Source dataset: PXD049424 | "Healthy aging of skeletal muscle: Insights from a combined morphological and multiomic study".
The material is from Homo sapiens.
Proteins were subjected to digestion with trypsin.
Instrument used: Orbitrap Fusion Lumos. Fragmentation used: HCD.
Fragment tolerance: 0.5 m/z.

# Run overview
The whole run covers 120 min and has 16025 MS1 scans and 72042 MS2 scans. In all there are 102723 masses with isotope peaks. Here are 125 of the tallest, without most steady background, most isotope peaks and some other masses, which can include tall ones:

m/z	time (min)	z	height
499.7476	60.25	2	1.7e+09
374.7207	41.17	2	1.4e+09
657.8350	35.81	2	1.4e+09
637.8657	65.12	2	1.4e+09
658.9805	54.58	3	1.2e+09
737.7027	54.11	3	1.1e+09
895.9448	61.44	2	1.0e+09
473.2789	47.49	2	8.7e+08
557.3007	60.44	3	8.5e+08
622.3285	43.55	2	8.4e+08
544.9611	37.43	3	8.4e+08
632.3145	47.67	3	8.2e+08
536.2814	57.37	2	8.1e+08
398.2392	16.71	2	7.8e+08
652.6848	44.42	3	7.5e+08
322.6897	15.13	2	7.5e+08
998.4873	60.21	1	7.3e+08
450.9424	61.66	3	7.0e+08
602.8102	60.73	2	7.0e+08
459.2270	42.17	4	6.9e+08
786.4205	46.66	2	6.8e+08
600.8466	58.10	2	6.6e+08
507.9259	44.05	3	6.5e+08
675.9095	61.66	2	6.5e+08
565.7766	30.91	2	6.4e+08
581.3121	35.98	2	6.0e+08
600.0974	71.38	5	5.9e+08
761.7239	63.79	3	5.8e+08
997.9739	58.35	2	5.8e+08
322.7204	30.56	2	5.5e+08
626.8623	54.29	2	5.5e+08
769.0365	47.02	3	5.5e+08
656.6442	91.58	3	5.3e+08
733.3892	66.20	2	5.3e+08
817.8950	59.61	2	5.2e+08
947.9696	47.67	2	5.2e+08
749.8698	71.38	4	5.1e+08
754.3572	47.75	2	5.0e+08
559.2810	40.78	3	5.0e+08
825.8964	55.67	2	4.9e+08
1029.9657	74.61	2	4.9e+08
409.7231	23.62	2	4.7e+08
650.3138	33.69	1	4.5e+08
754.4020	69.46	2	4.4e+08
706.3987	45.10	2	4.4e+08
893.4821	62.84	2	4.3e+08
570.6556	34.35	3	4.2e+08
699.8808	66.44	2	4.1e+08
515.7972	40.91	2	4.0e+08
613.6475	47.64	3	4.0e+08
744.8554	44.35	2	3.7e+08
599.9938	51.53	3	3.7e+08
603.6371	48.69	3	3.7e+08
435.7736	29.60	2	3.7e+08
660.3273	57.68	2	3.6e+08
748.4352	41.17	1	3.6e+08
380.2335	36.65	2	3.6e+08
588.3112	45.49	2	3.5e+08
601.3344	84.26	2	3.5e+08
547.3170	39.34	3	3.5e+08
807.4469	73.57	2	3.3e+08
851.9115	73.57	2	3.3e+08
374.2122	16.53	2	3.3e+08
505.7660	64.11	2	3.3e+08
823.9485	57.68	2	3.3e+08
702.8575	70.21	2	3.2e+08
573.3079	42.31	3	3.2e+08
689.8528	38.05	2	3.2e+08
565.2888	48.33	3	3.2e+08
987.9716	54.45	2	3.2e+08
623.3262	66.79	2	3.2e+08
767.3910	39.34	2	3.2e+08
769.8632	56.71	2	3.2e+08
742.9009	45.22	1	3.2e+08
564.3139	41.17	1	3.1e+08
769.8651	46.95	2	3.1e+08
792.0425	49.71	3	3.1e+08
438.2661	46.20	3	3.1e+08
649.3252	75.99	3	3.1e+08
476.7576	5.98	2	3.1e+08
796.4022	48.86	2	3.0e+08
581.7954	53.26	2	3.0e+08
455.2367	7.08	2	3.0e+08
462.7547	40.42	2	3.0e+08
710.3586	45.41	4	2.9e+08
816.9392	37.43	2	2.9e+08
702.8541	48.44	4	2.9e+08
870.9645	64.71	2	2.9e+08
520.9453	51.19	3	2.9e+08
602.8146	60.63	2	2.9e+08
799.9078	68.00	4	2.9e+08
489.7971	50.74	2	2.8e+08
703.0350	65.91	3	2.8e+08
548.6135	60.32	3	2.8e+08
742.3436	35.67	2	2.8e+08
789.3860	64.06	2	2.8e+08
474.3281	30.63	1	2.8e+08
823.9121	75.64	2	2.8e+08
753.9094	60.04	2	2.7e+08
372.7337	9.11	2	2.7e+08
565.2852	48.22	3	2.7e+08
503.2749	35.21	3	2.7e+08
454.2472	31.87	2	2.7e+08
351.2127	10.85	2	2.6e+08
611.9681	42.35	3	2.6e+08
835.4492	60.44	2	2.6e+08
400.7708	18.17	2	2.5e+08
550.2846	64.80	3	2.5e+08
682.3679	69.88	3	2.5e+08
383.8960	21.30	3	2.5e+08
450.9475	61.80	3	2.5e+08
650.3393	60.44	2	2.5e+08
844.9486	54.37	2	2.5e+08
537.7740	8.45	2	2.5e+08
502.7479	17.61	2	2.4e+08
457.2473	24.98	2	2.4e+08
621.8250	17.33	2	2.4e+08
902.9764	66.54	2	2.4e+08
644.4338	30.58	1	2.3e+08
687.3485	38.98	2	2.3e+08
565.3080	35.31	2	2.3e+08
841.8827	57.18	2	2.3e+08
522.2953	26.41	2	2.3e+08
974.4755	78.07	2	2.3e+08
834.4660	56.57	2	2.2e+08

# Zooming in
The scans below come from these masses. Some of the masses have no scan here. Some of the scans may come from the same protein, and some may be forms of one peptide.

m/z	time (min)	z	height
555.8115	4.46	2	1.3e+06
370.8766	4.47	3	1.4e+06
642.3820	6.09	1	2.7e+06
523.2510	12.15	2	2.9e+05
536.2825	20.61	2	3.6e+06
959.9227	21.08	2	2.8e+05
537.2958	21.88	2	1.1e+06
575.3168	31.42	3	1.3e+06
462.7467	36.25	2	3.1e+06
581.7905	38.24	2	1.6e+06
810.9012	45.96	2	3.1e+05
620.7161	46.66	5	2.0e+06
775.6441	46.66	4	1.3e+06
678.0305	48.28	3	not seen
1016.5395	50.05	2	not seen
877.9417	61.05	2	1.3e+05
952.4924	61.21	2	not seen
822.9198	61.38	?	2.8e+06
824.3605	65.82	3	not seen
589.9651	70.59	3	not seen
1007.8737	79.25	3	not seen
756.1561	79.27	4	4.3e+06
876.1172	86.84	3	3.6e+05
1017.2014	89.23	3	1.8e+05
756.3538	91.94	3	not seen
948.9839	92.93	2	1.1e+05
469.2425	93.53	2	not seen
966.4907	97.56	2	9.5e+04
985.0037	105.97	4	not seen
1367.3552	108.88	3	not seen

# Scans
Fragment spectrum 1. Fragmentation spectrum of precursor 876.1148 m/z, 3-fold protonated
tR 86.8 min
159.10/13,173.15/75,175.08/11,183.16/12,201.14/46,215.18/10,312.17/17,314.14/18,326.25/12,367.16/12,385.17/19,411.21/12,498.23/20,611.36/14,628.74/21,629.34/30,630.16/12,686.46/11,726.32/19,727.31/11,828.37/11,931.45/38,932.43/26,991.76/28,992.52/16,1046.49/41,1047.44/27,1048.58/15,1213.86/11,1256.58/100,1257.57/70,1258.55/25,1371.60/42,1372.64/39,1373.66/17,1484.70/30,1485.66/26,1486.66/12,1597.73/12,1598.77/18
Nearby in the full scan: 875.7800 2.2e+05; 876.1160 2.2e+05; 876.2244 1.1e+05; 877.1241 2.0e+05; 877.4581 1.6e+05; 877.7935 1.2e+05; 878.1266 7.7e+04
Best match: SILTDNPTWIIDPIDGTTNFVHR via the M+1 peak [0.85]; alternatively anything else [0.15]
Source protein: Inositol monophosphatase 1 (IMPA1, P29218)
Peak annotations: {"imm. W": 159.10, "a(2)": 173.15, "y(1)": 175.08, "b(2)-H2O": 183.16, "b(2)": 201.14, "y(2)": 312.17, "b(3)": 314.14, "y(3)": 411.21, "y(11) 2+": 628.74, "y(12) 2+": 686.46, "y(8)": 931.45, "y(8) 13C": 932.43, "y(17) 2+": 991.76, "y(9)": 1046.49, "y(9) 13C": 1047.44, "y(11)": 1256.58, "y(11) 13C": 1257.57, "y(12)": 1371.60, "y(12) 13C": 1372.64, "y(13)": 1484.70, "y(13) 13C": 1485.66, "y(14)": 1597.73}

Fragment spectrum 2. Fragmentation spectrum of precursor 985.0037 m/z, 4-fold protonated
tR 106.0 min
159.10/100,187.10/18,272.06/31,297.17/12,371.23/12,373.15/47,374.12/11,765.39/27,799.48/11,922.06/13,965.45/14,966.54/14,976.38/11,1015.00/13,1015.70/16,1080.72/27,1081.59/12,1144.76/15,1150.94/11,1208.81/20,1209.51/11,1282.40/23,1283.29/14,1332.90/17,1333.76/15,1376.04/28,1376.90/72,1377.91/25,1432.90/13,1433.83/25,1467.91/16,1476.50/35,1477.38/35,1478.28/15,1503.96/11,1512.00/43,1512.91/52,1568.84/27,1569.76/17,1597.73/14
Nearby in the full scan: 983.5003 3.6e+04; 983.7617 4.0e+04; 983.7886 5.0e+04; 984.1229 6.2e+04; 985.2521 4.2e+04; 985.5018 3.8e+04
Best match: SVWIGGSILASLSTFQQM[Oxidation]WISKQEYDEAGPSIVHR [0.85]; alternatively anything else [0.15]
Source protein: Actin, alpha cardiac muscle 1 (ACTC1, P68032) (or a close relative)
Peak annotations: {"imm. W": 159.10, "b(2)": 187.10, "b(5) 2+": 272.06, "b(3)": 373.15, "b(3) 13C": 374.12, "y(7)": 765.39, "y(9)": 965.45, "b(10)-H2O": 966.54, "y(10)": 1080.72, "y(20) 2+": 1209.51, "y(23) 2+": 1376.90, "y(24) 2+": 1433.83, "y(25) 2+": 1477.38, "y(26)-H2O 2+": 1503.96, "y(26) 2+": 1512.91}

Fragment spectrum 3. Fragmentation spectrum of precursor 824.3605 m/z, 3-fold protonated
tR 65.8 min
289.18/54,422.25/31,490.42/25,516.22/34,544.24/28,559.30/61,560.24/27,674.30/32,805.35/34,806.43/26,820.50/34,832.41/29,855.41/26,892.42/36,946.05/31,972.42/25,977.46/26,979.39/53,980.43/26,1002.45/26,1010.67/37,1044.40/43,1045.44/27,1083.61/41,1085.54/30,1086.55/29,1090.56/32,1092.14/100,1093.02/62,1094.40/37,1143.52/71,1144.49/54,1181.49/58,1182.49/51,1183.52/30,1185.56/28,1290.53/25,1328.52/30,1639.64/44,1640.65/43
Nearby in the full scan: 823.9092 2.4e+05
Best match: [Formyl]-FIYENHPDVFSDSSMDHFQK [0.75]; alternatively anything else [0.25]
Source protein: Myozenin-1 (MYOZ1, Q9NP98), if the peptide is right
Peak annotations: {"b(2)": 289.18, "y(3)": 422.25, "y(8) 2+": 490.42, "y(4)": 559.30, "y(4) 13C": 560.24, "y(5)": 674.30, "y(6)": 805.35, "y(14) 2+": 820.50, "b(6)": 832.41, "y(7)": 892.42, "y(16) 2+": 946.05, "y(8)": 979.39, "y(8) 13C": 980.43, "y(17) 2+": 1010.67, "b(8)": 1044.40, "b(8) 13C": 1045.44, "y(18) 2+": 1092.14, "y(9)": 1094.40, "b(9)": 1143.52, "b(9) 13C": 1144.49, "y(10)": 1181.49, "y(10) 13C": 1182.49, "b(10)": 1290.53, "y(11)": 1328.52, "y(14)": 1639.64, "y(14) 13C": 1640.65}

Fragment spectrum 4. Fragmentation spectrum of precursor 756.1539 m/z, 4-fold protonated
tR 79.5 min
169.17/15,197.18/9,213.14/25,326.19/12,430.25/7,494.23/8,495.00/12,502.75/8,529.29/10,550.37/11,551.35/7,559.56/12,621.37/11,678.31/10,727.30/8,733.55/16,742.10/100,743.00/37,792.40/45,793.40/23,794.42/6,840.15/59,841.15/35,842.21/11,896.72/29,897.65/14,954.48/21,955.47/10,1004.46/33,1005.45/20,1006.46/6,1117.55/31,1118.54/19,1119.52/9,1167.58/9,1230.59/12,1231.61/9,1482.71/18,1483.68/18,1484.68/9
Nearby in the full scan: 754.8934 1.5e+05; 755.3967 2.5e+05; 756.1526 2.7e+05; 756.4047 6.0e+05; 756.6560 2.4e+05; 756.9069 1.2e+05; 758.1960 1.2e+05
Best match: HIADLAGNPDLILPVPAFNVINGGSHAGNK [0.90]
Source protein: Beta-enolase (ENO3, P13929)
Peak annotations: {"y(15) 3+": 495.00, "b(10) 2+": 502.75, "b(5)": 550.37, "b(11) 2+": 559.56, "b(6)": 621.37, "b(7)": 678.31, "y(8)": 727.30, "y(15) 2+": 742.10, "b(8)": 792.40, "b(8) 13C": 793.40, "y(17) 2+": 840.15, "y(18) 2+": 896.72, "y(10)": 954.48, "y(10) 13C": 955.47, "b(10)": 1004.46, "b(10) 13C": 1005.45, "b(11)": 1117.55, "b(11) 13C": 1118.54, "y(12)": 1167.58, "b(12)": 1230.59, "b(12) 13C": 1231.61, "y(15)": 1482.71, "y(15) 13C": 1483.68}

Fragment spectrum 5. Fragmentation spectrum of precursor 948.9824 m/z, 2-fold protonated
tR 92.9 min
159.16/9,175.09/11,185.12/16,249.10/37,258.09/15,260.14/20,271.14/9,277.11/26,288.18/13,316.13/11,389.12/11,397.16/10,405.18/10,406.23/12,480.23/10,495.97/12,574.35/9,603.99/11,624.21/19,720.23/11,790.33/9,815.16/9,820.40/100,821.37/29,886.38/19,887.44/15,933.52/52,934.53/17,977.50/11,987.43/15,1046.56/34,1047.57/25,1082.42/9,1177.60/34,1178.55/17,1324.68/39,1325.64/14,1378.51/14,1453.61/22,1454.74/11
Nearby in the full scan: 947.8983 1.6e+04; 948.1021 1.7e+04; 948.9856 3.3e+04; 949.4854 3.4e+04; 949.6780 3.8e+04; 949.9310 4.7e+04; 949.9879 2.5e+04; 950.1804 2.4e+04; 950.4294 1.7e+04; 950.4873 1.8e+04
Best match: LAMQEFMILPVGASS[Formyl]FK [0.45]; alternatively LAMQEFMILPVGAS[Formyl]SFK [0.45]
Too few site-determining ions to place the modification firmly.
Source protein: Beta-enolase (ENO3, P13929)
Peak annotations under the best match: {"b(2)": 185.12, "y(2)-NH3": 277.11, "a(3)": 288.18, "b(3)": 316.13, "y(6)": 624.21, "b(6)": 720.23, "y(8)": 820.40, "y(8) 13C": 821.37, "y(9)": 933.52, "y(9) 13C": 934.53, "y(10)": 1046.56, "y(10) 13C": 1047.57, "y(11)": 1177.60, "y(11) 13C": 1178.55, "y(12)": 1324.68, "y(12) 13C": 1325.64, "y(13)": 1453.61, "y(13) 13C": 1454.74}

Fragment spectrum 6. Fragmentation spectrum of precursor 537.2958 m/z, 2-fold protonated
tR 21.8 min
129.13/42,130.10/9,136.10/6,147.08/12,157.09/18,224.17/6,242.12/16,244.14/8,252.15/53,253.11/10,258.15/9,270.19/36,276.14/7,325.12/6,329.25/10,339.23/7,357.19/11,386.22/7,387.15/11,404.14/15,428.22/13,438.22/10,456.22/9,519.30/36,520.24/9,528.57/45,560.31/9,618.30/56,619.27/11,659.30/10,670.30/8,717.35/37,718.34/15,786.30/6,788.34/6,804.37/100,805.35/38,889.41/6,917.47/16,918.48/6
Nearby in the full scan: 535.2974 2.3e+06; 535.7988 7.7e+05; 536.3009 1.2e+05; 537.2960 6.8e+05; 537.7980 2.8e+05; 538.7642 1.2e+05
Best match: [Formyl]-KLSVVDQEK [0.80]; alternatively K[Formyl]LSVVDQEK [0.05]
Too few site-determining ions to place the modification firmly.
Source protein: Beta-enolase (ENO3, P13929)
Peak annotations under the best match: {"a(1)": 129.13, "y(1)": 147.08, "b(1)": 157.09, "a(2)": 242.12, "b(2)-H2O": 252.15, "y(2)-H2O": 258.15, "b(2)": 270.19, "y(2)": 276.14, "a(3)": 329.25, "b(3)-H2O": 339.23, "b(3)": 357.19, "y(3)-H2O": 386.22, "y(3)-NH3": 387.15, "y(3)": 404.14, "a(4)": 428.22, "b(4)-H2O": 438.22, "b(4)": 456.22, "y(4)": 519.30, "y(4) 13C": 520.24, "p-H2O 2+": 528.57, "y(5)": 618.30, "y(5) 13C": 619.27, "b(6)": 670.30, "y(6)": 717.35, "y(6) 13C": 718.34, "y(7)-H2O": 786.30, "y(7)": 804.37, "y(7) 13C": 805.35, "y(8)": 917.47, "y(8) 13C": 918.48}

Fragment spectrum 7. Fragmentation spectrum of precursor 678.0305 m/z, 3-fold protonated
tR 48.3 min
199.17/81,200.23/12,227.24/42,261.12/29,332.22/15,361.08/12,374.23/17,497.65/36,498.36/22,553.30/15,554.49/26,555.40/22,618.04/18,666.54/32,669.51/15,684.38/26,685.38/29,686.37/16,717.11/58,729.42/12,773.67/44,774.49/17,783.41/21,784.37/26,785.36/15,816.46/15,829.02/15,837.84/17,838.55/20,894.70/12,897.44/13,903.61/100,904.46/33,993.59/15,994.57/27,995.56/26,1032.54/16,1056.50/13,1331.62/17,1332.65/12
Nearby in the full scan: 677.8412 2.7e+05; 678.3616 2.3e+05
Best match: LIMELTGGGQESSGLNLGKK [0.99]
Source protein: Myozenin-1 (MYOZ1, Q9NP98)
Peak annotations: {"a(2)": 199.17, "b(2)": 227.24, "y(3)": 332.22, "y(14) 2+": 666.54, "y(15) 2+": 717.11, "y(7)": 729.42, "y(16) 2+": 773.67, "y(8)": 816.46, "y(17)-H2O 2+": 829.02, "y(17) 2+": 837.84, "y(18)-H2O 2+": 894.70, "y(9) or y(18) 2+": 903.61, "y(10)": 1032.54, "y(14)": 1331.62, "y(14) 13C": 1332.65}

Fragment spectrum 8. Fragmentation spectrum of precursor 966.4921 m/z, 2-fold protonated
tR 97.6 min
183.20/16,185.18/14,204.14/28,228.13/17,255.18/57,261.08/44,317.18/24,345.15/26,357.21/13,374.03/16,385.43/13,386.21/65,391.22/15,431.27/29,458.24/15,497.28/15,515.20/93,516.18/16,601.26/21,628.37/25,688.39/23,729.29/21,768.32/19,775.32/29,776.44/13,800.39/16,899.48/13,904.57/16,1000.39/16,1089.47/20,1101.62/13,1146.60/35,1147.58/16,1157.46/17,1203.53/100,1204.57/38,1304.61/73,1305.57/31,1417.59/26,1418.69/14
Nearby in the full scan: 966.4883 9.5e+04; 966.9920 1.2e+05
Best match: [Formyl]-LIMELTGGGQESSGLNLGK [0.85]; alternatively anything else [0.15]
Source protein: Myozenin-1 (MYOZ1, Q9NP98)
Peak annotations: {"y(2)": 204.14, "b(2)": 255.18, "y(3)": 317.18, "b(3)": 386.21, "y(4)": 431.27, "b(4)-H2O": 497.28, "b(4)": 515.20, "b(4) 13C": 516.18, "y(6)": 601.26, "b(5)": 628.37, "y(7)": 688.39, "b(6)": 729.29, "b(7)-H2O": 768.32, "y(8)": 775.32, "y(8) 13C": 776.44, "y(9)": 904.57, "y(11)": 1089.47, "y(12)": 1146.60, "y(12) 13C": 1147.58, "b(11)": 1157.46, "y(13)": 1203.53, "y(13) 13C": 1204.57, "y(14)": 1304.61, "y(14) 13C": 1305.57, "y(15)": 1417.59, "y(15) 13C": 1418.69}

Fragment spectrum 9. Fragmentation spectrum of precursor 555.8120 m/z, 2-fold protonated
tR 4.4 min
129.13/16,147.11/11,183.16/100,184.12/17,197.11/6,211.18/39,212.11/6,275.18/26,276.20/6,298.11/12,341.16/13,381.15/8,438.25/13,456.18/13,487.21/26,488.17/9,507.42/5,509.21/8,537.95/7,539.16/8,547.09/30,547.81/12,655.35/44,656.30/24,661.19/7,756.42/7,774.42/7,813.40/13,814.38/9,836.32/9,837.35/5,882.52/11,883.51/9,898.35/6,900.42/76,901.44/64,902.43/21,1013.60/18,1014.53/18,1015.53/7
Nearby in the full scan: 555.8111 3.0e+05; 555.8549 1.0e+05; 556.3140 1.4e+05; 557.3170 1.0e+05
Best match: PLSGTPAPN[Deamidated]KK [0.98]
Source protein: Myozenin-1 (MYOZ1, Q9NP98)
Peak annotations: {"y(1)-H2O": 129.13, "y(1)": 147.11, "a(2)": 183.16, "b(2)": 211.18, "y(2)": 275.18, "b(3)": 298.11, "b(5)-H2O": 438.25, "b(5)": 456.18, "y(4)": 487.21, "y(4) 13C": 488.17, "y(10) 2+": 507.42, "p-H2O 2+": 547.09, "y(6)": 655.35, "y(6) 13C": 656.30, "y(7)": 756.42, "y(8)": 813.40, "b(9)": 836.32, "b(9) 13C": 837.35, "y(9)-H2O": 882.52, "y(9)": 900.42, "y(10)": 1013.60}

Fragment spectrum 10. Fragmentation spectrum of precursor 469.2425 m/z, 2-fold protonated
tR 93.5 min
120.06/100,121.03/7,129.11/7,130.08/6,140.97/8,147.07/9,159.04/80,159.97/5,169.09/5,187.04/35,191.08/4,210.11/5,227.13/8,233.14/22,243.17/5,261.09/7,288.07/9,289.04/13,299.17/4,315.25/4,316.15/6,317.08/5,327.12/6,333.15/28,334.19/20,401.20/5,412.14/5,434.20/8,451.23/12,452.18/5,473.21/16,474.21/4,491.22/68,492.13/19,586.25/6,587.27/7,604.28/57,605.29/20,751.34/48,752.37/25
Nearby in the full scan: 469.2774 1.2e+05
Best match: DAFLGTWK [0.99]
Source protein: Fatty acid-binding protein, heart (FABP3, P05413)
Peak annotations: {"imm. F": 120.06, "y(1)-H2O": 129.11, "y(1)": 147.07, "b(2)-H2O": 169.09, "b(2)": 187.04, "y(2)-H2O": 315.25, "y(2)": 333.15, "y(3)": 434.20, "y(4)-H2O": 473.21, "y(4)": 491.22, "y(4) 13C": 492.13, "y(5)-H2O": 586.25, "y(5)": 604.28, "b(6)": 605.29, "y(6)": 751.34, "y(6) 13C": 752.37}

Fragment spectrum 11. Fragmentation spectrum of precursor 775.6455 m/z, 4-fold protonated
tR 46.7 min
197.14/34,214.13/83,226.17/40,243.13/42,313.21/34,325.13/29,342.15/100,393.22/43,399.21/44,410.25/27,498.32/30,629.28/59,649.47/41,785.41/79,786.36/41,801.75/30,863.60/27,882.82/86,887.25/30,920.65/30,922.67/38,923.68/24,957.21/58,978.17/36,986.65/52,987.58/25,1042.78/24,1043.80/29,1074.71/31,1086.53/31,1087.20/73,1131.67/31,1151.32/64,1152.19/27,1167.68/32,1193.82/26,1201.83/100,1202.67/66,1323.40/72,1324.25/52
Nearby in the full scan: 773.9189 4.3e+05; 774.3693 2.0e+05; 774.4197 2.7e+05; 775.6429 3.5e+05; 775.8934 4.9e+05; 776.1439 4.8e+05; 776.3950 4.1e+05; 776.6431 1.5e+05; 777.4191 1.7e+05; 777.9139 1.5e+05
Best match: VNQIGSVTESIQACKLAQSNGWGVMVSHR [0.99]
Source protein: Beta-enolase (ENO3, P13929)
Peak annotations: {"b(2)-NH3": 197.14, "b(2)": 214.13, "b(3)-NH3": 325.13, "b(3)": 342.15, "y(7) 2+": 393.22, "y(3)": 399.21, "y(4)": 498.32, "y(5)": 629.28, "y(7)": 785.41, "y(7) 13C": 786.36, "y(22) 3+": 801.75, "y(25) 3+": 882.82, "y(16) 2+": 887.25, "y(17) 2+": 922.67, "y(18) 2+": 986.65, "y(19) 2+": 1042.78, "y(20) 2+": 1086.53, "y(21) 2+": 1151.32, "y(22) 2+": 1201.83, "y(25) 2+": 1323.40}

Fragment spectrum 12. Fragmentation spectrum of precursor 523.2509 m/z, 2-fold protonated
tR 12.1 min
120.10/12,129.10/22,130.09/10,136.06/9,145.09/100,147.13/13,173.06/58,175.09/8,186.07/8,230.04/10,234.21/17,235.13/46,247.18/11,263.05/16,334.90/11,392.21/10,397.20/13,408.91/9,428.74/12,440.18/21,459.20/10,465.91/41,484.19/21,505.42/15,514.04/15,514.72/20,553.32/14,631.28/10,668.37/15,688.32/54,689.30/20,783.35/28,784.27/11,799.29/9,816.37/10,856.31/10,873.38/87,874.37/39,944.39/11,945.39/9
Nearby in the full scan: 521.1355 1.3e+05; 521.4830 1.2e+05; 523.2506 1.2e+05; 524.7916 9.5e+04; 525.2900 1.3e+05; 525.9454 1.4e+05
Best match: TAGQGFSYSK [0.99]
Source protein: Myozenin-1 (MYOZ1, Q9NP98)
Peak annotations: {"imm. F": 120.10, "y(1)-H2O": 129.10, "imm. Y": 136.06, "a(2)": 145.09, "y(1)": 147.13, "b(2)": 173.06, "b(3)": 230.04, "y(2)": 234.21, "y(3)": 397.20, "y(7) 2+": 408.91, "y(4)": 484.19, "p-H2O 2+": 514.04, "y(5) or b(7)-H2O": 631.28, "y(6)": 688.32, "y(6) 13C": 689.30, "y(7)": 816.37, "y(8)": 873.38, "y(8) 13C": 874.37, "y(9)": 944.39}

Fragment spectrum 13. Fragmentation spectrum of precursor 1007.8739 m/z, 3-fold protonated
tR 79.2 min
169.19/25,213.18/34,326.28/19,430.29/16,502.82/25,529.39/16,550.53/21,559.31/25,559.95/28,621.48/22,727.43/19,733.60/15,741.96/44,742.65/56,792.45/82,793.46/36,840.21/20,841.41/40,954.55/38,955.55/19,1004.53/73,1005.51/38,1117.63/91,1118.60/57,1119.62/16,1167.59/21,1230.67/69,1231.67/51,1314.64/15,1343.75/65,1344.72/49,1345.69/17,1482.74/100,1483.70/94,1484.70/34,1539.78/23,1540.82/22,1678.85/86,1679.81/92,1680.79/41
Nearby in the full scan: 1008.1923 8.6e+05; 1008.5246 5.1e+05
Same neutral mass as scan 4, at another charge and at about the same time. The peaks in common include scan 4's b(11) 2+, b(12), y(8), y(10), y(12), y(15), y(15) 2+ and y(17) 2+.
Best match: HIADLAGNPDLILPVPAFNVINGGSHAGNK [0.90]
Source protein: Beta-enolase (ENO3, P13929)
Peak annotations: {"b(10) 2+": 502.82, "b(11)-H2O 2+ or b(5)": 550.53, "b(11) 2+": 559.31, "b(6)": 621.48, "y(8)": 727.43, "y(15)-NH3 2+": 733.60, "y(15) 2+": 741.96, "b(8)": 792.45, "b(8) 13C": 793.46, "y(17) 2+": 840.21, "y(9)": 841.41, "y(10)": 954.55, "y(10) 13C": 955.55, "b(10)": 1004.53, "b(10) 13C": 1005.51, "b(11)": 1117.63, "b(11) 13C": 1118.60, "y(12)": 1167.59, "b(12)": 1230.67, "b(12) 13C": 1231.67, "y(13)": 1314.64, "b(13)": 1343.75, "b(13) 13C": 1344.72, "y(15)": 1482.74, "y(15) 13C": 1483.70, "b(15)": 1539.78, "b(15) 13C": 1540.82, "y(17)": 1678.85, "y(17) 13C": 1679.81}

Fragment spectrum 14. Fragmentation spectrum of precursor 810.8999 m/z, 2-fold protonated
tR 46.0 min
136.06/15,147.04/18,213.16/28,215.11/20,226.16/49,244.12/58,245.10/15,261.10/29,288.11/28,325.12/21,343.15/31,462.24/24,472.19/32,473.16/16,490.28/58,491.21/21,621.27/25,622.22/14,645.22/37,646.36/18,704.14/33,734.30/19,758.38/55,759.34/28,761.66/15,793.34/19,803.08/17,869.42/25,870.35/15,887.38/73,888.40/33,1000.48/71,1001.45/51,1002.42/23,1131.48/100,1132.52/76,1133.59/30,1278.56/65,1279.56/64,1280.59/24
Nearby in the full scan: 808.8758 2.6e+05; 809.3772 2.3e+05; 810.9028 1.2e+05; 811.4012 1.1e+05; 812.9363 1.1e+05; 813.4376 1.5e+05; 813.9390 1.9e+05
Best match: VDKFMIELD[Dehydrated]GTENK [0.65]; alternatively VDKFMIELDGT[Dehydrated]ENK [0.10]; alternatively VDKFMIELDGTE[Dehydrated]NK [0.10]
Too few site-determining ions to place the modification firmly.
Source protein: Beta-enolase (ENO3, P13929)
Peak annotations under the best match: {"y(1)": 147.04, "b(2)": 215.11, "y(2)-NH3": 244.12, "y(2)": 261.10, "b(3)-H2O": 325.12, "b(3)": 343.15, "a(4)": 462.24, "b(4)-H2O": 472.19, "b(4)": 490.28, "y(4)": 491.21, "b(5)": 621.27, "y(6)": 645.22, "y(6) 13C": 646.36, "y(12) 2+": 704.14, "b(6)": 734.30, "y(7)": 758.38, "y(7) 13C": 759.34, "y(13) 2+": 761.66, "y(8)-H2O": 869.42, "y(8)": 887.38, "y(8) 13C": 888.40, "y(9)": 1000.48, "y(9) 13C": 1001.45, "y(10)": 1131.48, "y(10) 13C": 1132.52, "y(11)": 1278.56, "y(11) 13C": 1279.56}

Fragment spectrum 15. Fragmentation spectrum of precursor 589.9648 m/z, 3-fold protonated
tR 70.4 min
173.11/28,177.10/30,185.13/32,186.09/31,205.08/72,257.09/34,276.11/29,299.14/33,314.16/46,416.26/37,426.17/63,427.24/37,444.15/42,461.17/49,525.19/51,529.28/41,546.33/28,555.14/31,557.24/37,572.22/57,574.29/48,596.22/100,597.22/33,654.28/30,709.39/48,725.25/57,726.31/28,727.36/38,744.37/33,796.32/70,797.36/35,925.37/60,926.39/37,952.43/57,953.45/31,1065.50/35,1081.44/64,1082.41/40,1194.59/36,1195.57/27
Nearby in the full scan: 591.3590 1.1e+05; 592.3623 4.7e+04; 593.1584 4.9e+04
Best match: FGANAILGVSLAVC[Glutathione]K [0.90]
Source protein: Beta-enolase (ENO3, P13929) (or a close relative)
Peak annotations: {"a(2)": 177.10, "b(2)": 205.08, "b(3)": 276.11, "b(5)-NH3": 444.15, "b(5)": 461.17, "a(6)": 546.33, "y(2)": 555.14, "b(6)": 574.29, "y(3) or y(10) 2+": 654.28, "y(4)": 725.25, "b(8)": 744.37, "y(6)": 925.37, "y(6) 13C": 926.39, "y(8)": 1081.44, "y(8) 13C": 1082.41, "y(9)": 1194.59, "y(9) 13C": 1195.57}

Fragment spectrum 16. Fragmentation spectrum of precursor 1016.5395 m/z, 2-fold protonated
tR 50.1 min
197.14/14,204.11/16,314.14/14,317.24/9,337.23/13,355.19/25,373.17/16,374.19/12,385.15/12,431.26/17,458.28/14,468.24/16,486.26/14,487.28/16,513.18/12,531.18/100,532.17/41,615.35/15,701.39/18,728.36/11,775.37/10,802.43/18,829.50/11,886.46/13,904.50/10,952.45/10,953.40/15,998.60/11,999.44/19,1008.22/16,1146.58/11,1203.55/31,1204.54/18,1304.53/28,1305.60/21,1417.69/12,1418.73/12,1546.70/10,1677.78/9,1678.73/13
Compared with scan 8, this peptide measures about 100.09 Da heavier. Recurring here: scan 8's y(3), y(4), y(8), y(9), y(12), y(13), y(14) and y(15). Shifted by that mass: that scan's b(2) to 355.19 (b(3) here), b(3) to 486.26 (b(4) here), b(4) to 615.35 (b(5) here), b(5) to 728.36 (b(6) here), b(6) to 829.50 (b(7) here).
Best match: KLIMELTGGGQESSGLNLGK [0.99]
Source protein: Myozenin-1 (MYOZ1, Q9NP98)
Peak annotations: {"y(2)": 204.11, "y(3)": 317.24, "b(3)-H2O": 337.23, "b(3)": 355.19, "y(4)": 431.26, "a(4)": 458.28, "b(4)-H2O": 468.24, "b(4)": 486.26, "b(5)": 615.35, "b(6)": 728.36, "y(8)": 775.37, "b(7)": 829.50, "b(8)": 886.46, "y(9)": 904.50, "y(19) 2+": 952.45, "y(12)": 1146.58, "y(13)": 1203.55, "y(13) 13C": 1204.54, "y(14)": 1304.53, "y(14) 13C": 1305.60, "y(15)": 1417.69, "y(15) 13C": 1418.73, "y(16)": 1546.70, "y(17)": 1677.78}

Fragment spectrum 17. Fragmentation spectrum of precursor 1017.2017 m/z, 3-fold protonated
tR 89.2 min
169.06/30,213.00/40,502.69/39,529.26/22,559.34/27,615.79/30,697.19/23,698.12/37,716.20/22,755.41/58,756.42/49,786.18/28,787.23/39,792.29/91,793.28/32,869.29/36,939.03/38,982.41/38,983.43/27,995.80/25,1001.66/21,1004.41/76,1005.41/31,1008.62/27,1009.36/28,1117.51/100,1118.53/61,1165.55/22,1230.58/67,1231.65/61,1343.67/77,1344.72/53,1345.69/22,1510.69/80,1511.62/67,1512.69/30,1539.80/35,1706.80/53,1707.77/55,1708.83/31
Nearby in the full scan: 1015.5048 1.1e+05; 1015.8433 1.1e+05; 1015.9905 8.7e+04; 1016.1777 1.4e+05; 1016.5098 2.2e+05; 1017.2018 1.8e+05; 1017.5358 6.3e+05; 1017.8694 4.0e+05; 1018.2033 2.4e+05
Best match: HIADLAGNPDLILPVPAFNVINGGS[Formyl]HAGNK [0.30]; alternatively HIADLAGNPDLILPVPAFNVINGGSHAGNK[Formyl] [0.05]; alternatively anything else [0.65]
Too few site-determining ions to place the modification firmly.
Source protein: Beta-enolase (ENO3, P13929), if the peptide is right
Peak annotations under the best match: {"b(10) 2+": 502.69, "b(11) 2+": 559.34, "b(12) 2+": 615.79, "y(7)": 698.12, "y(8)": 755.41, "b(8)": 792.29, "b(8) 13C": 793.28, "y(9)": 869.29, "y(10)": 982.41, "y(10) 13C": 983.43, "b(10)": 1004.41, "b(10) 13C": 1005.41, "b(11)": 1117.51, "b(11) 13C": 1118.53, "b(12)": 1230.58, "b(12) 13C": 1231.65, "b(13)": 1343.67, "b(13) 13C": 1344.72, "y(15)": 1510.69, "y(15) 13C": 1511.62, "b(15)": 1539.80, "y(17)": 1706.80, "y(17) 13C": 1707.77}

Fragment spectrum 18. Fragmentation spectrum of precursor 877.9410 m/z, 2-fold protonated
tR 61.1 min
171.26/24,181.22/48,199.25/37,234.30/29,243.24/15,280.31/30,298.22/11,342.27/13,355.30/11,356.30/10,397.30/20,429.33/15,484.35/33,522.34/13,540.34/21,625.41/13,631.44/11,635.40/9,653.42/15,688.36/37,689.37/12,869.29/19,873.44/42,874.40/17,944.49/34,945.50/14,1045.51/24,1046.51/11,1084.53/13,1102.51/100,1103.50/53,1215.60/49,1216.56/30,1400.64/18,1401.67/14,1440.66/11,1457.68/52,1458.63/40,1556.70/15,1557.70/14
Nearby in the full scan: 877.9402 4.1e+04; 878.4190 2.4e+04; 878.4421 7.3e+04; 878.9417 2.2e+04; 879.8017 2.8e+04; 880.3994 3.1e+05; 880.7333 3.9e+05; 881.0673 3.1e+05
Compared with scan 12, this peptide measures about 709.38 Da heavier. Recurring here: that scan's y(2), y(3), y(4), y(6), y(8) and y(9).
Best match: PTVGGQLGTAGQGFSYSK [0.99]
Source protein: Myozenin-1 (MYOZ1, Q9NP98)
Peak annotations: {"a(2)": 171.26, "b(2)-H2O": 181.22, "b(2)": 199.25, "y(2)": 234.30, "b(3)-H2O": 280.31, "b(3)": 298.22, "b(4)": 355.30, "y(3)": 397.30, "y(4)": 484.35, "b(6)-H2O": 522.34, "b(6)": 540.34, "a(7)": 625.41, "y(5)": 631.44, "b(7)-H2O": 635.40, "b(7)": 653.42, "y(6)": 688.36, "y(6) 13C": 689.37, "p-H2O 2+": 869.29, "y(8)": 873.44, "y(8) 13C": 874.40, "y(9)": 944.49, "y(9) 13C": 945.50, "y(10)": 1045.51, "y(10) 13C": 1046.51, "y(11)-H2O": 1084.53, "y(11)": 1102.51, "y(11) 13C": 1103.50, "y(12)": 1215.60, "y(12) 13C": 1216.56, "y(14)": 1400.64, "y(14) 13C": 1401.67, "y(15)-NH3": 1440.66, "y(15)": 1457.68, "y(15) 13C": 1458.63, "y(16)": 1556.70, "y(16) 13C": 1557.70}

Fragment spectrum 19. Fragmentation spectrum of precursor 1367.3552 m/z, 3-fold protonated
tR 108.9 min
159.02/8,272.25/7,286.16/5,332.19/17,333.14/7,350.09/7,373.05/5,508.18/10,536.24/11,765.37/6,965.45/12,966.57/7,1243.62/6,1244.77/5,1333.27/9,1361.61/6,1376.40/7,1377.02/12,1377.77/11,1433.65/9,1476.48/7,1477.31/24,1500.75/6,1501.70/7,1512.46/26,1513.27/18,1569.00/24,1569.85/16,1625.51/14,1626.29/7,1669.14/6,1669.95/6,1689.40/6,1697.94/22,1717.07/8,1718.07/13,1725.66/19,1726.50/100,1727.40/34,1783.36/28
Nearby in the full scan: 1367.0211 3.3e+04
Relative to scan 2, this peptide measures about 163.06 Da heavier. Recurring here: scan 2's y(7), y(9), y(23) 2+, y(24) 2+, y(25) 2+ and y(26) 2+. Shifted by that mass: scan 2's b(2) to 350.09 (b(3) here), b(3) to 536.24 (b(4) here), y(10) to 1243.62 (y(11) here).
Best match: YSVWIGGSILASLSTFQQM[Oxidation]WISKQEYDEAGPSIVHR [0.90]
Source protein: Actin, alpha cardiac muscle 1 (ACTC1, P68032) (or a close relative)
Peak annotations: {"imm. W": 159.02, "b(3)-H2O": 332.19, "b(3)": 350.09, "a(4)": 508.18, "b(4)": 536.24, "y(7)": 765.37, "y(9)": 965.45, "y(9) 13C": 966.57, "y(11)": 1243.62, "y(11) 13C": 1244.77, "p-H2O 3+": 1361.61, "y(23) 2+": 1377.02, "y(24) 2+": 1433.65, "y(25) 2+": 1477.31, "y(13)": 1500.75, "b(26)-H2O 2+": 1501.70, "y(26) 2+": 1512.46, "y(28) 2+": 1625.51, "y(29) 2+": 1669.14, "y(30) 2+": 1697.94, "y(31) 2+": 1726.50, "y(32) 2+": 1783.36}

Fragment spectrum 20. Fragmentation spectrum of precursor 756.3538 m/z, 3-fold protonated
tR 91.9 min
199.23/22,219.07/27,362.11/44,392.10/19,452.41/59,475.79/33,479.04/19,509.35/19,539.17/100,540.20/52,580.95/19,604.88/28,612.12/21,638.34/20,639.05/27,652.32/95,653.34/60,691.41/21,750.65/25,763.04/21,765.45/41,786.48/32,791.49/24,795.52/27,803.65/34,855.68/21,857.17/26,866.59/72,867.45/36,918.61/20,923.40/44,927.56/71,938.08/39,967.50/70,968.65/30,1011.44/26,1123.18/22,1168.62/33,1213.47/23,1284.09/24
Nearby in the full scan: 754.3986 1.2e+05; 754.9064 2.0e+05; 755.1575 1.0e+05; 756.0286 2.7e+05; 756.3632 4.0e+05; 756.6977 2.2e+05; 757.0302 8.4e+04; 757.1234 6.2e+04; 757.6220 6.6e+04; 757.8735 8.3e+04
Best match: VFDFELSSQ[Deamidated]DMTTLLSYNR [0.80]; alternatively VFDFELSSQDMTTLLSYNR via the M+1 peak [0.10]
Source protein: Aldo-keto reductase family 1 member B1 (AKR1B1, P15121)
Peak annotations under the best match: {"a(2)": 219.07, "b(3)": 362.11, "y(3)": 452.41, "b(4)": 509.35, "y(4)": 539.17, "b(5)": 638.34, "y(5)": 652.32, "p-H2O 3+": 750.65, "y(6)": 765.45, "y(7)": 866.59, "y(7) 13C": 867.45, "y(8)": 967.50, "y(8) 13C": 968.65, "y(17) 2+": 1011.44, "y(10)": 1213.47}

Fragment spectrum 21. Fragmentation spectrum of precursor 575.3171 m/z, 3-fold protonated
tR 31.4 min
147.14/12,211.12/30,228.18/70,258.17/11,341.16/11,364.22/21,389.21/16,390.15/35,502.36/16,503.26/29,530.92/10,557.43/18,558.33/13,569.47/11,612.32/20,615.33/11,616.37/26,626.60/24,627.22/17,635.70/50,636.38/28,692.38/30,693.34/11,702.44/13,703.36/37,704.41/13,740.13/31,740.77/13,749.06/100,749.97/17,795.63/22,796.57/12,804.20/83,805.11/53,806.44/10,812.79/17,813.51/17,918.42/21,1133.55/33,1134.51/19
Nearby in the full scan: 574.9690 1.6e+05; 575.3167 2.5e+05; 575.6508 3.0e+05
Best match: VQLLHSQNTSLINT[Formyl]K [0.90]
Source protein: Myosin-13 (MYH13, Q9UKX3)
Peak annotations: {"y(1)": 147.14, "b(2)-NH3": 211.12, "b(2)": 228.18, "y(2)-H2O": 258.17, "b(3)": 341.16, "y(3)": 390.15, "b(9)-H2O 2+": 502.36, "y(4)": 503.26, "p-H2O 3+": 569.47, "y(5)": 616.37, "y(11) 2+": 635.70, "y(12) 2+": 692.38, "y(6)": 703.36, "y(6) 13C": 704.41, "y(13) 2+": 749.06, "b(7)": 806.44, "y(14) 2+": 812.79, "y(8)": 918.42, "y(10)": 1133.55, "y(10) 13C": 1134.51}

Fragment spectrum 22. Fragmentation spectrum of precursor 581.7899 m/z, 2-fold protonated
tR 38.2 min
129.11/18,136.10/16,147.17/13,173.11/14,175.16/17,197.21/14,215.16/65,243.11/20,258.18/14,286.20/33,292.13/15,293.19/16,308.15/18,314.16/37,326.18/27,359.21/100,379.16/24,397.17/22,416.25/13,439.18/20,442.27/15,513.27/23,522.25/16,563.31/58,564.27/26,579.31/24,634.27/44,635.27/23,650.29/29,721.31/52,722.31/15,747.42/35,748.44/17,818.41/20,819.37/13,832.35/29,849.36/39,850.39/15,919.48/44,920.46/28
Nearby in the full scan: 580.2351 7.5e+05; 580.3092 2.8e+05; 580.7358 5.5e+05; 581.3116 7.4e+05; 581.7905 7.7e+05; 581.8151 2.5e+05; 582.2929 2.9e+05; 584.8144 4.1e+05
Best match: [Formyl]-TAIQAAGYPDK [0.75]; alternatively anything else [0.25]
Source protein: Beta-enolase (ENO3, P13929), if the peptide is right
Peak annotations: {"y(1)-H2O": 129.11, "imm. Y": 136.10, "y(1)": 147.17, "a(2)": 173.11, "a(3)": 286.20, "b(3)": 314.16, "y(3)": 359.21, "b(4)": 442.27, "b(5)": 513.27, "y(4)": 522.25, "y(5)": 579.31, "y(6)": 650.29, "y(7)": 721.31, "y(7) 13C": 722.31, "y(8)-NH3": 832.35, "y(8)": 849.36, "y(8) 13C": 850.39}

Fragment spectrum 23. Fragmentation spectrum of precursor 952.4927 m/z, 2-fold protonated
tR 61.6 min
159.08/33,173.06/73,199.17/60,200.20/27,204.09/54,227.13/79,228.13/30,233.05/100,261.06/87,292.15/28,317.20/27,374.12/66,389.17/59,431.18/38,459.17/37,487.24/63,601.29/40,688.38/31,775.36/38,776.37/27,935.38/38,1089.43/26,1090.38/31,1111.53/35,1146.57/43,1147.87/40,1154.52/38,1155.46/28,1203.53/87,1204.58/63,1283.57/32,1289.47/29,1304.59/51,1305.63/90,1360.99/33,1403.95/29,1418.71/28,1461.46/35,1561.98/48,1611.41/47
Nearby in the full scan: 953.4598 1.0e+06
Against scan 8, this peptide measures about 28.00 Da lighter. Shared peaks include scan 8's y(4), y(6), y(7), y(8), y(11), y(12), y(13) and y(14). Moved by the same mass: scan 8's b(2) to 227.13, b(4) to 487.24.
Best match: LIMELTGGGQESSGLNLGK [0.99]
Source protein: Myozenin-1 (MYOZ1, Q9NP98)
Peak annotations: {"a(2)": 199.17, "y(2)": 204.09, "b(2)": 227.13, "y(3)": 317.20, "y(4)": 431.18, "a(4)": 459.17, "b(4)": 487.24, "y(6)": 601.29, "y(7)": 688.38, "y(8)": 775.36, "y(11)": 1089.43, "b(11)-H2O": 1111.53, "y(12)": 1146.57, "y(13)": 1203.53, "y(13) 13C": 1204.58, "y(14)": 1304.59}

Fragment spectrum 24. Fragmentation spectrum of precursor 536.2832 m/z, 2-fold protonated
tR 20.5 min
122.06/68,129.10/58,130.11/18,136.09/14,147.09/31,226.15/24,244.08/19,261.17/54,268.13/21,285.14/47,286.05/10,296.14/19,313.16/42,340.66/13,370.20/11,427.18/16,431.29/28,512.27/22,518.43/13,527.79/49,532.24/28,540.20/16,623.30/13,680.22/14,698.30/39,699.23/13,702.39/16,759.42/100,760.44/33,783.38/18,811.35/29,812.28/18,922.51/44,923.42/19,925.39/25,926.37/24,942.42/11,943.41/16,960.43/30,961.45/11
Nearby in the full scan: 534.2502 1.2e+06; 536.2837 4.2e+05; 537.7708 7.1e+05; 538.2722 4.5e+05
Best match: KC[Carbamidomethyl]AAD[Dehydrated]LGLNK [0.85]; alternatively anything else [0.15]
Source protein: Adenosine 5'-monophosphoramidase HINT1 (HINT1, P49773)
Peak annotations: {"y(1)-H2O": 129.10, "y(1)": 147.09, "y(2)-NH3": 244.08, "y(2)": 261.17, "y(4) or b(4)": 431.29, "b(6)-H2O or y(6)-H2O": 623.30, "b(7)-H2O": 680.22, "b(7)": 698.30, "b(7) 13C": 699.23, "y(8)": 783.38, "b(8)": 811.35, "b(8) 13C": 812.28, "b(9)": 925.39, "y(9)": 943.41}

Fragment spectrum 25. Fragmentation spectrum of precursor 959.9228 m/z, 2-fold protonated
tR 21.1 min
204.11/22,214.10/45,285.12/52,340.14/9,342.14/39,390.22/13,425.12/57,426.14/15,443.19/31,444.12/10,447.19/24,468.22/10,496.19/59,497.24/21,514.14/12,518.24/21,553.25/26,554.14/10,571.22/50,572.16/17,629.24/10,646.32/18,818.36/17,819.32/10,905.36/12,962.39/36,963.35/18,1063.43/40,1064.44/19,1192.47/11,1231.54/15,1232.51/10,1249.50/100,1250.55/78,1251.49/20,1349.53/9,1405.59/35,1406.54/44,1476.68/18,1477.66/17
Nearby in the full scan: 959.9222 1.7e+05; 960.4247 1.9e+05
Best match: [Formyl]-GGAAGTAGVGETGSGDQAGGEGK [0.85]; alternatively anything else [0.15]
Source protein: Myozenin-1 (MYOZ1, Q9NP98)
Peak annotations: {"y(2)": 204.11, "b(3)": 214.10, "b(4)": 285.12, "b(5)": 342.14, "y(4)": 390.22, "b(6)-H2O": 425.12, "b(6)-H2O 13C": 426.14, "b(6)": 443.19, "b(6) 13C": 444.12, "y(5)": 447.19, "b(7)-H2O": 496.19, "b(7)-H2O 13C": 497.24, "b(7)": 514.14, "y(6)": 518.24, "b(8)-H2O": 553.25, "b(8)-H2O 13C": 554.14, "b(8)": 571.22, "b(8) 13C": 572.16, "y(7)-NH3": 629.24, "y(7)": 646.32, "y(9)": 818.36, "y(9) 13C": 819.32, "y(10)": 905.36, "y(11)": 962.39, "y(11) 13C": 963.35, "y(12)": 1063.43, "y(12) 13C": 1064.44, "y(13)": 1192.47, "y(14)-H2O": 1231.54, "y(14)": 1249.50, "y(14) 13C": 1250.55, "y(16)": 1405.59, "y(17)": 1476.68, "y(17) 13C": 1477.66}

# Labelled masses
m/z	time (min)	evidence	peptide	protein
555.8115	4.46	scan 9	PLSGTPAPN[Deamidated]KK	MYOZ1
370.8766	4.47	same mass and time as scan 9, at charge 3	PLSGTPAPN[Deamidated]KK	MYOZ1
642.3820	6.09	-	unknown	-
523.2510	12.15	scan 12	TAGQGFSYSK	MYOZ1
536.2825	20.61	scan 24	KC[Carbamidomethyl]AAD[Dehydrated]LGLNK	HINT1
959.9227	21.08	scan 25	[Formyl]-GGAAGTAGVGETGSGDQAGGEGK	MYOZ1
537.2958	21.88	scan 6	[Formyl]-KLSVVDQEK (site uncertain)	ENO3
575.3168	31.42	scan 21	VQLLHSQNTSLINT[Formyl]K	MYH13
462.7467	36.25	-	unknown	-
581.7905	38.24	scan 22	[Formyl]-TAIQAAGYPDK (uncertain)	ENO3, if the peptide is right
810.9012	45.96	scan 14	VDKFMIELD[Dehydrated]GTENK (site uncertain)	ENO3
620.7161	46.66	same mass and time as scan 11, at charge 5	VNQIGSVTESIQACKLAQSNGWGVMVSHR	ENO3
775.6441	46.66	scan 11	VNQIGSVTESIQACKLAQSNGWGVMVSHR	ENO3
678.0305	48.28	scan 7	LIMELTGGGQESSGLNLGKK	MYOZ1
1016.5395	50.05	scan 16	KLIMELTGGGQESSGLNLGK	MYOZ1
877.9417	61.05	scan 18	PTVGGQLGTAGQGFSYSK	MYOZ1
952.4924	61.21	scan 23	LIMELTGGGQESSGLNLGK	MYOZ1
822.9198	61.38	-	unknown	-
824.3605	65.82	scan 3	[Formyl]-FIYENHPDVFSDSSMDHFQK (uncertain)	MYOZ1, if the peptide is right
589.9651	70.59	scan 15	FGANAILGVSLAVC[Glutathione]K	ENO3 (or a close relative)
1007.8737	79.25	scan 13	HIADLAGNPDLILPVPAFNVINGGSHAGNK	ENO3
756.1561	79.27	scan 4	HIADLAGNPDLILPVPAFNVINGGSHAGNK	ENO3
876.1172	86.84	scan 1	SILTDNPTWIIDPIDGTTNFVHR via the M+1 peak	IMPA1
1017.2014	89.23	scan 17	HIADLAGNPDLILPVPAFNVINGGS[Formyl]HAGNK (only a guess)	ENO3, if the peptide is right
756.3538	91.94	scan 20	VFDFELSSQ[Deamidated]DMTTLLSYNR (modification uncertain)	AKR1B1
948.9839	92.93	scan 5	LAMQEFMILPVGASS[Formyl]FK (site uncertain)	ENO3
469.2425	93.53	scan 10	DAFLGTWK	FABP3
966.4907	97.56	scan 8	[Formyl]-LIMELTGGGQESSGLNLGK	MYOZ1
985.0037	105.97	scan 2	SVWIGGSILASLSTFQQM[Oxidation]WISKQEYDEAGPSIVHR	ACTC1 (or a close relative)
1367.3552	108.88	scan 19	YSVWIGGSILASLSTFQQM[Oxidation]WISKQEYDEAGPSIVHR	ACTC1 (or a close relative)

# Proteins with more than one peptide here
- Scans 2 and 19: 2 peptides of Actin, alpha cardiac muscle 1 (ACTC1, P68032). These scans cover residues 339-374 of its 377 residues. Each could also come from a close relative.
- Scans 4, 5, 6, 11, 13, 14 and 15: 6 peptides of Beta-enolase (ENO3, P13929). These scans cover residues 81-103, 106-120, 133-179 and 344-372 of its 434 residues. 1 of the peptides could also come from a close relative. Scans 17 and 22 may belong here too.
- Scans 7, 8, 9, 12, 16, 18, 23 and 25: 7 peptides of Myozenin-1 (MYOZ1, Q9NP98). These scans cover residues 2-12, 17-37, 92-109 and 154-176 of its 299 residues. Scan 3 may belong here too.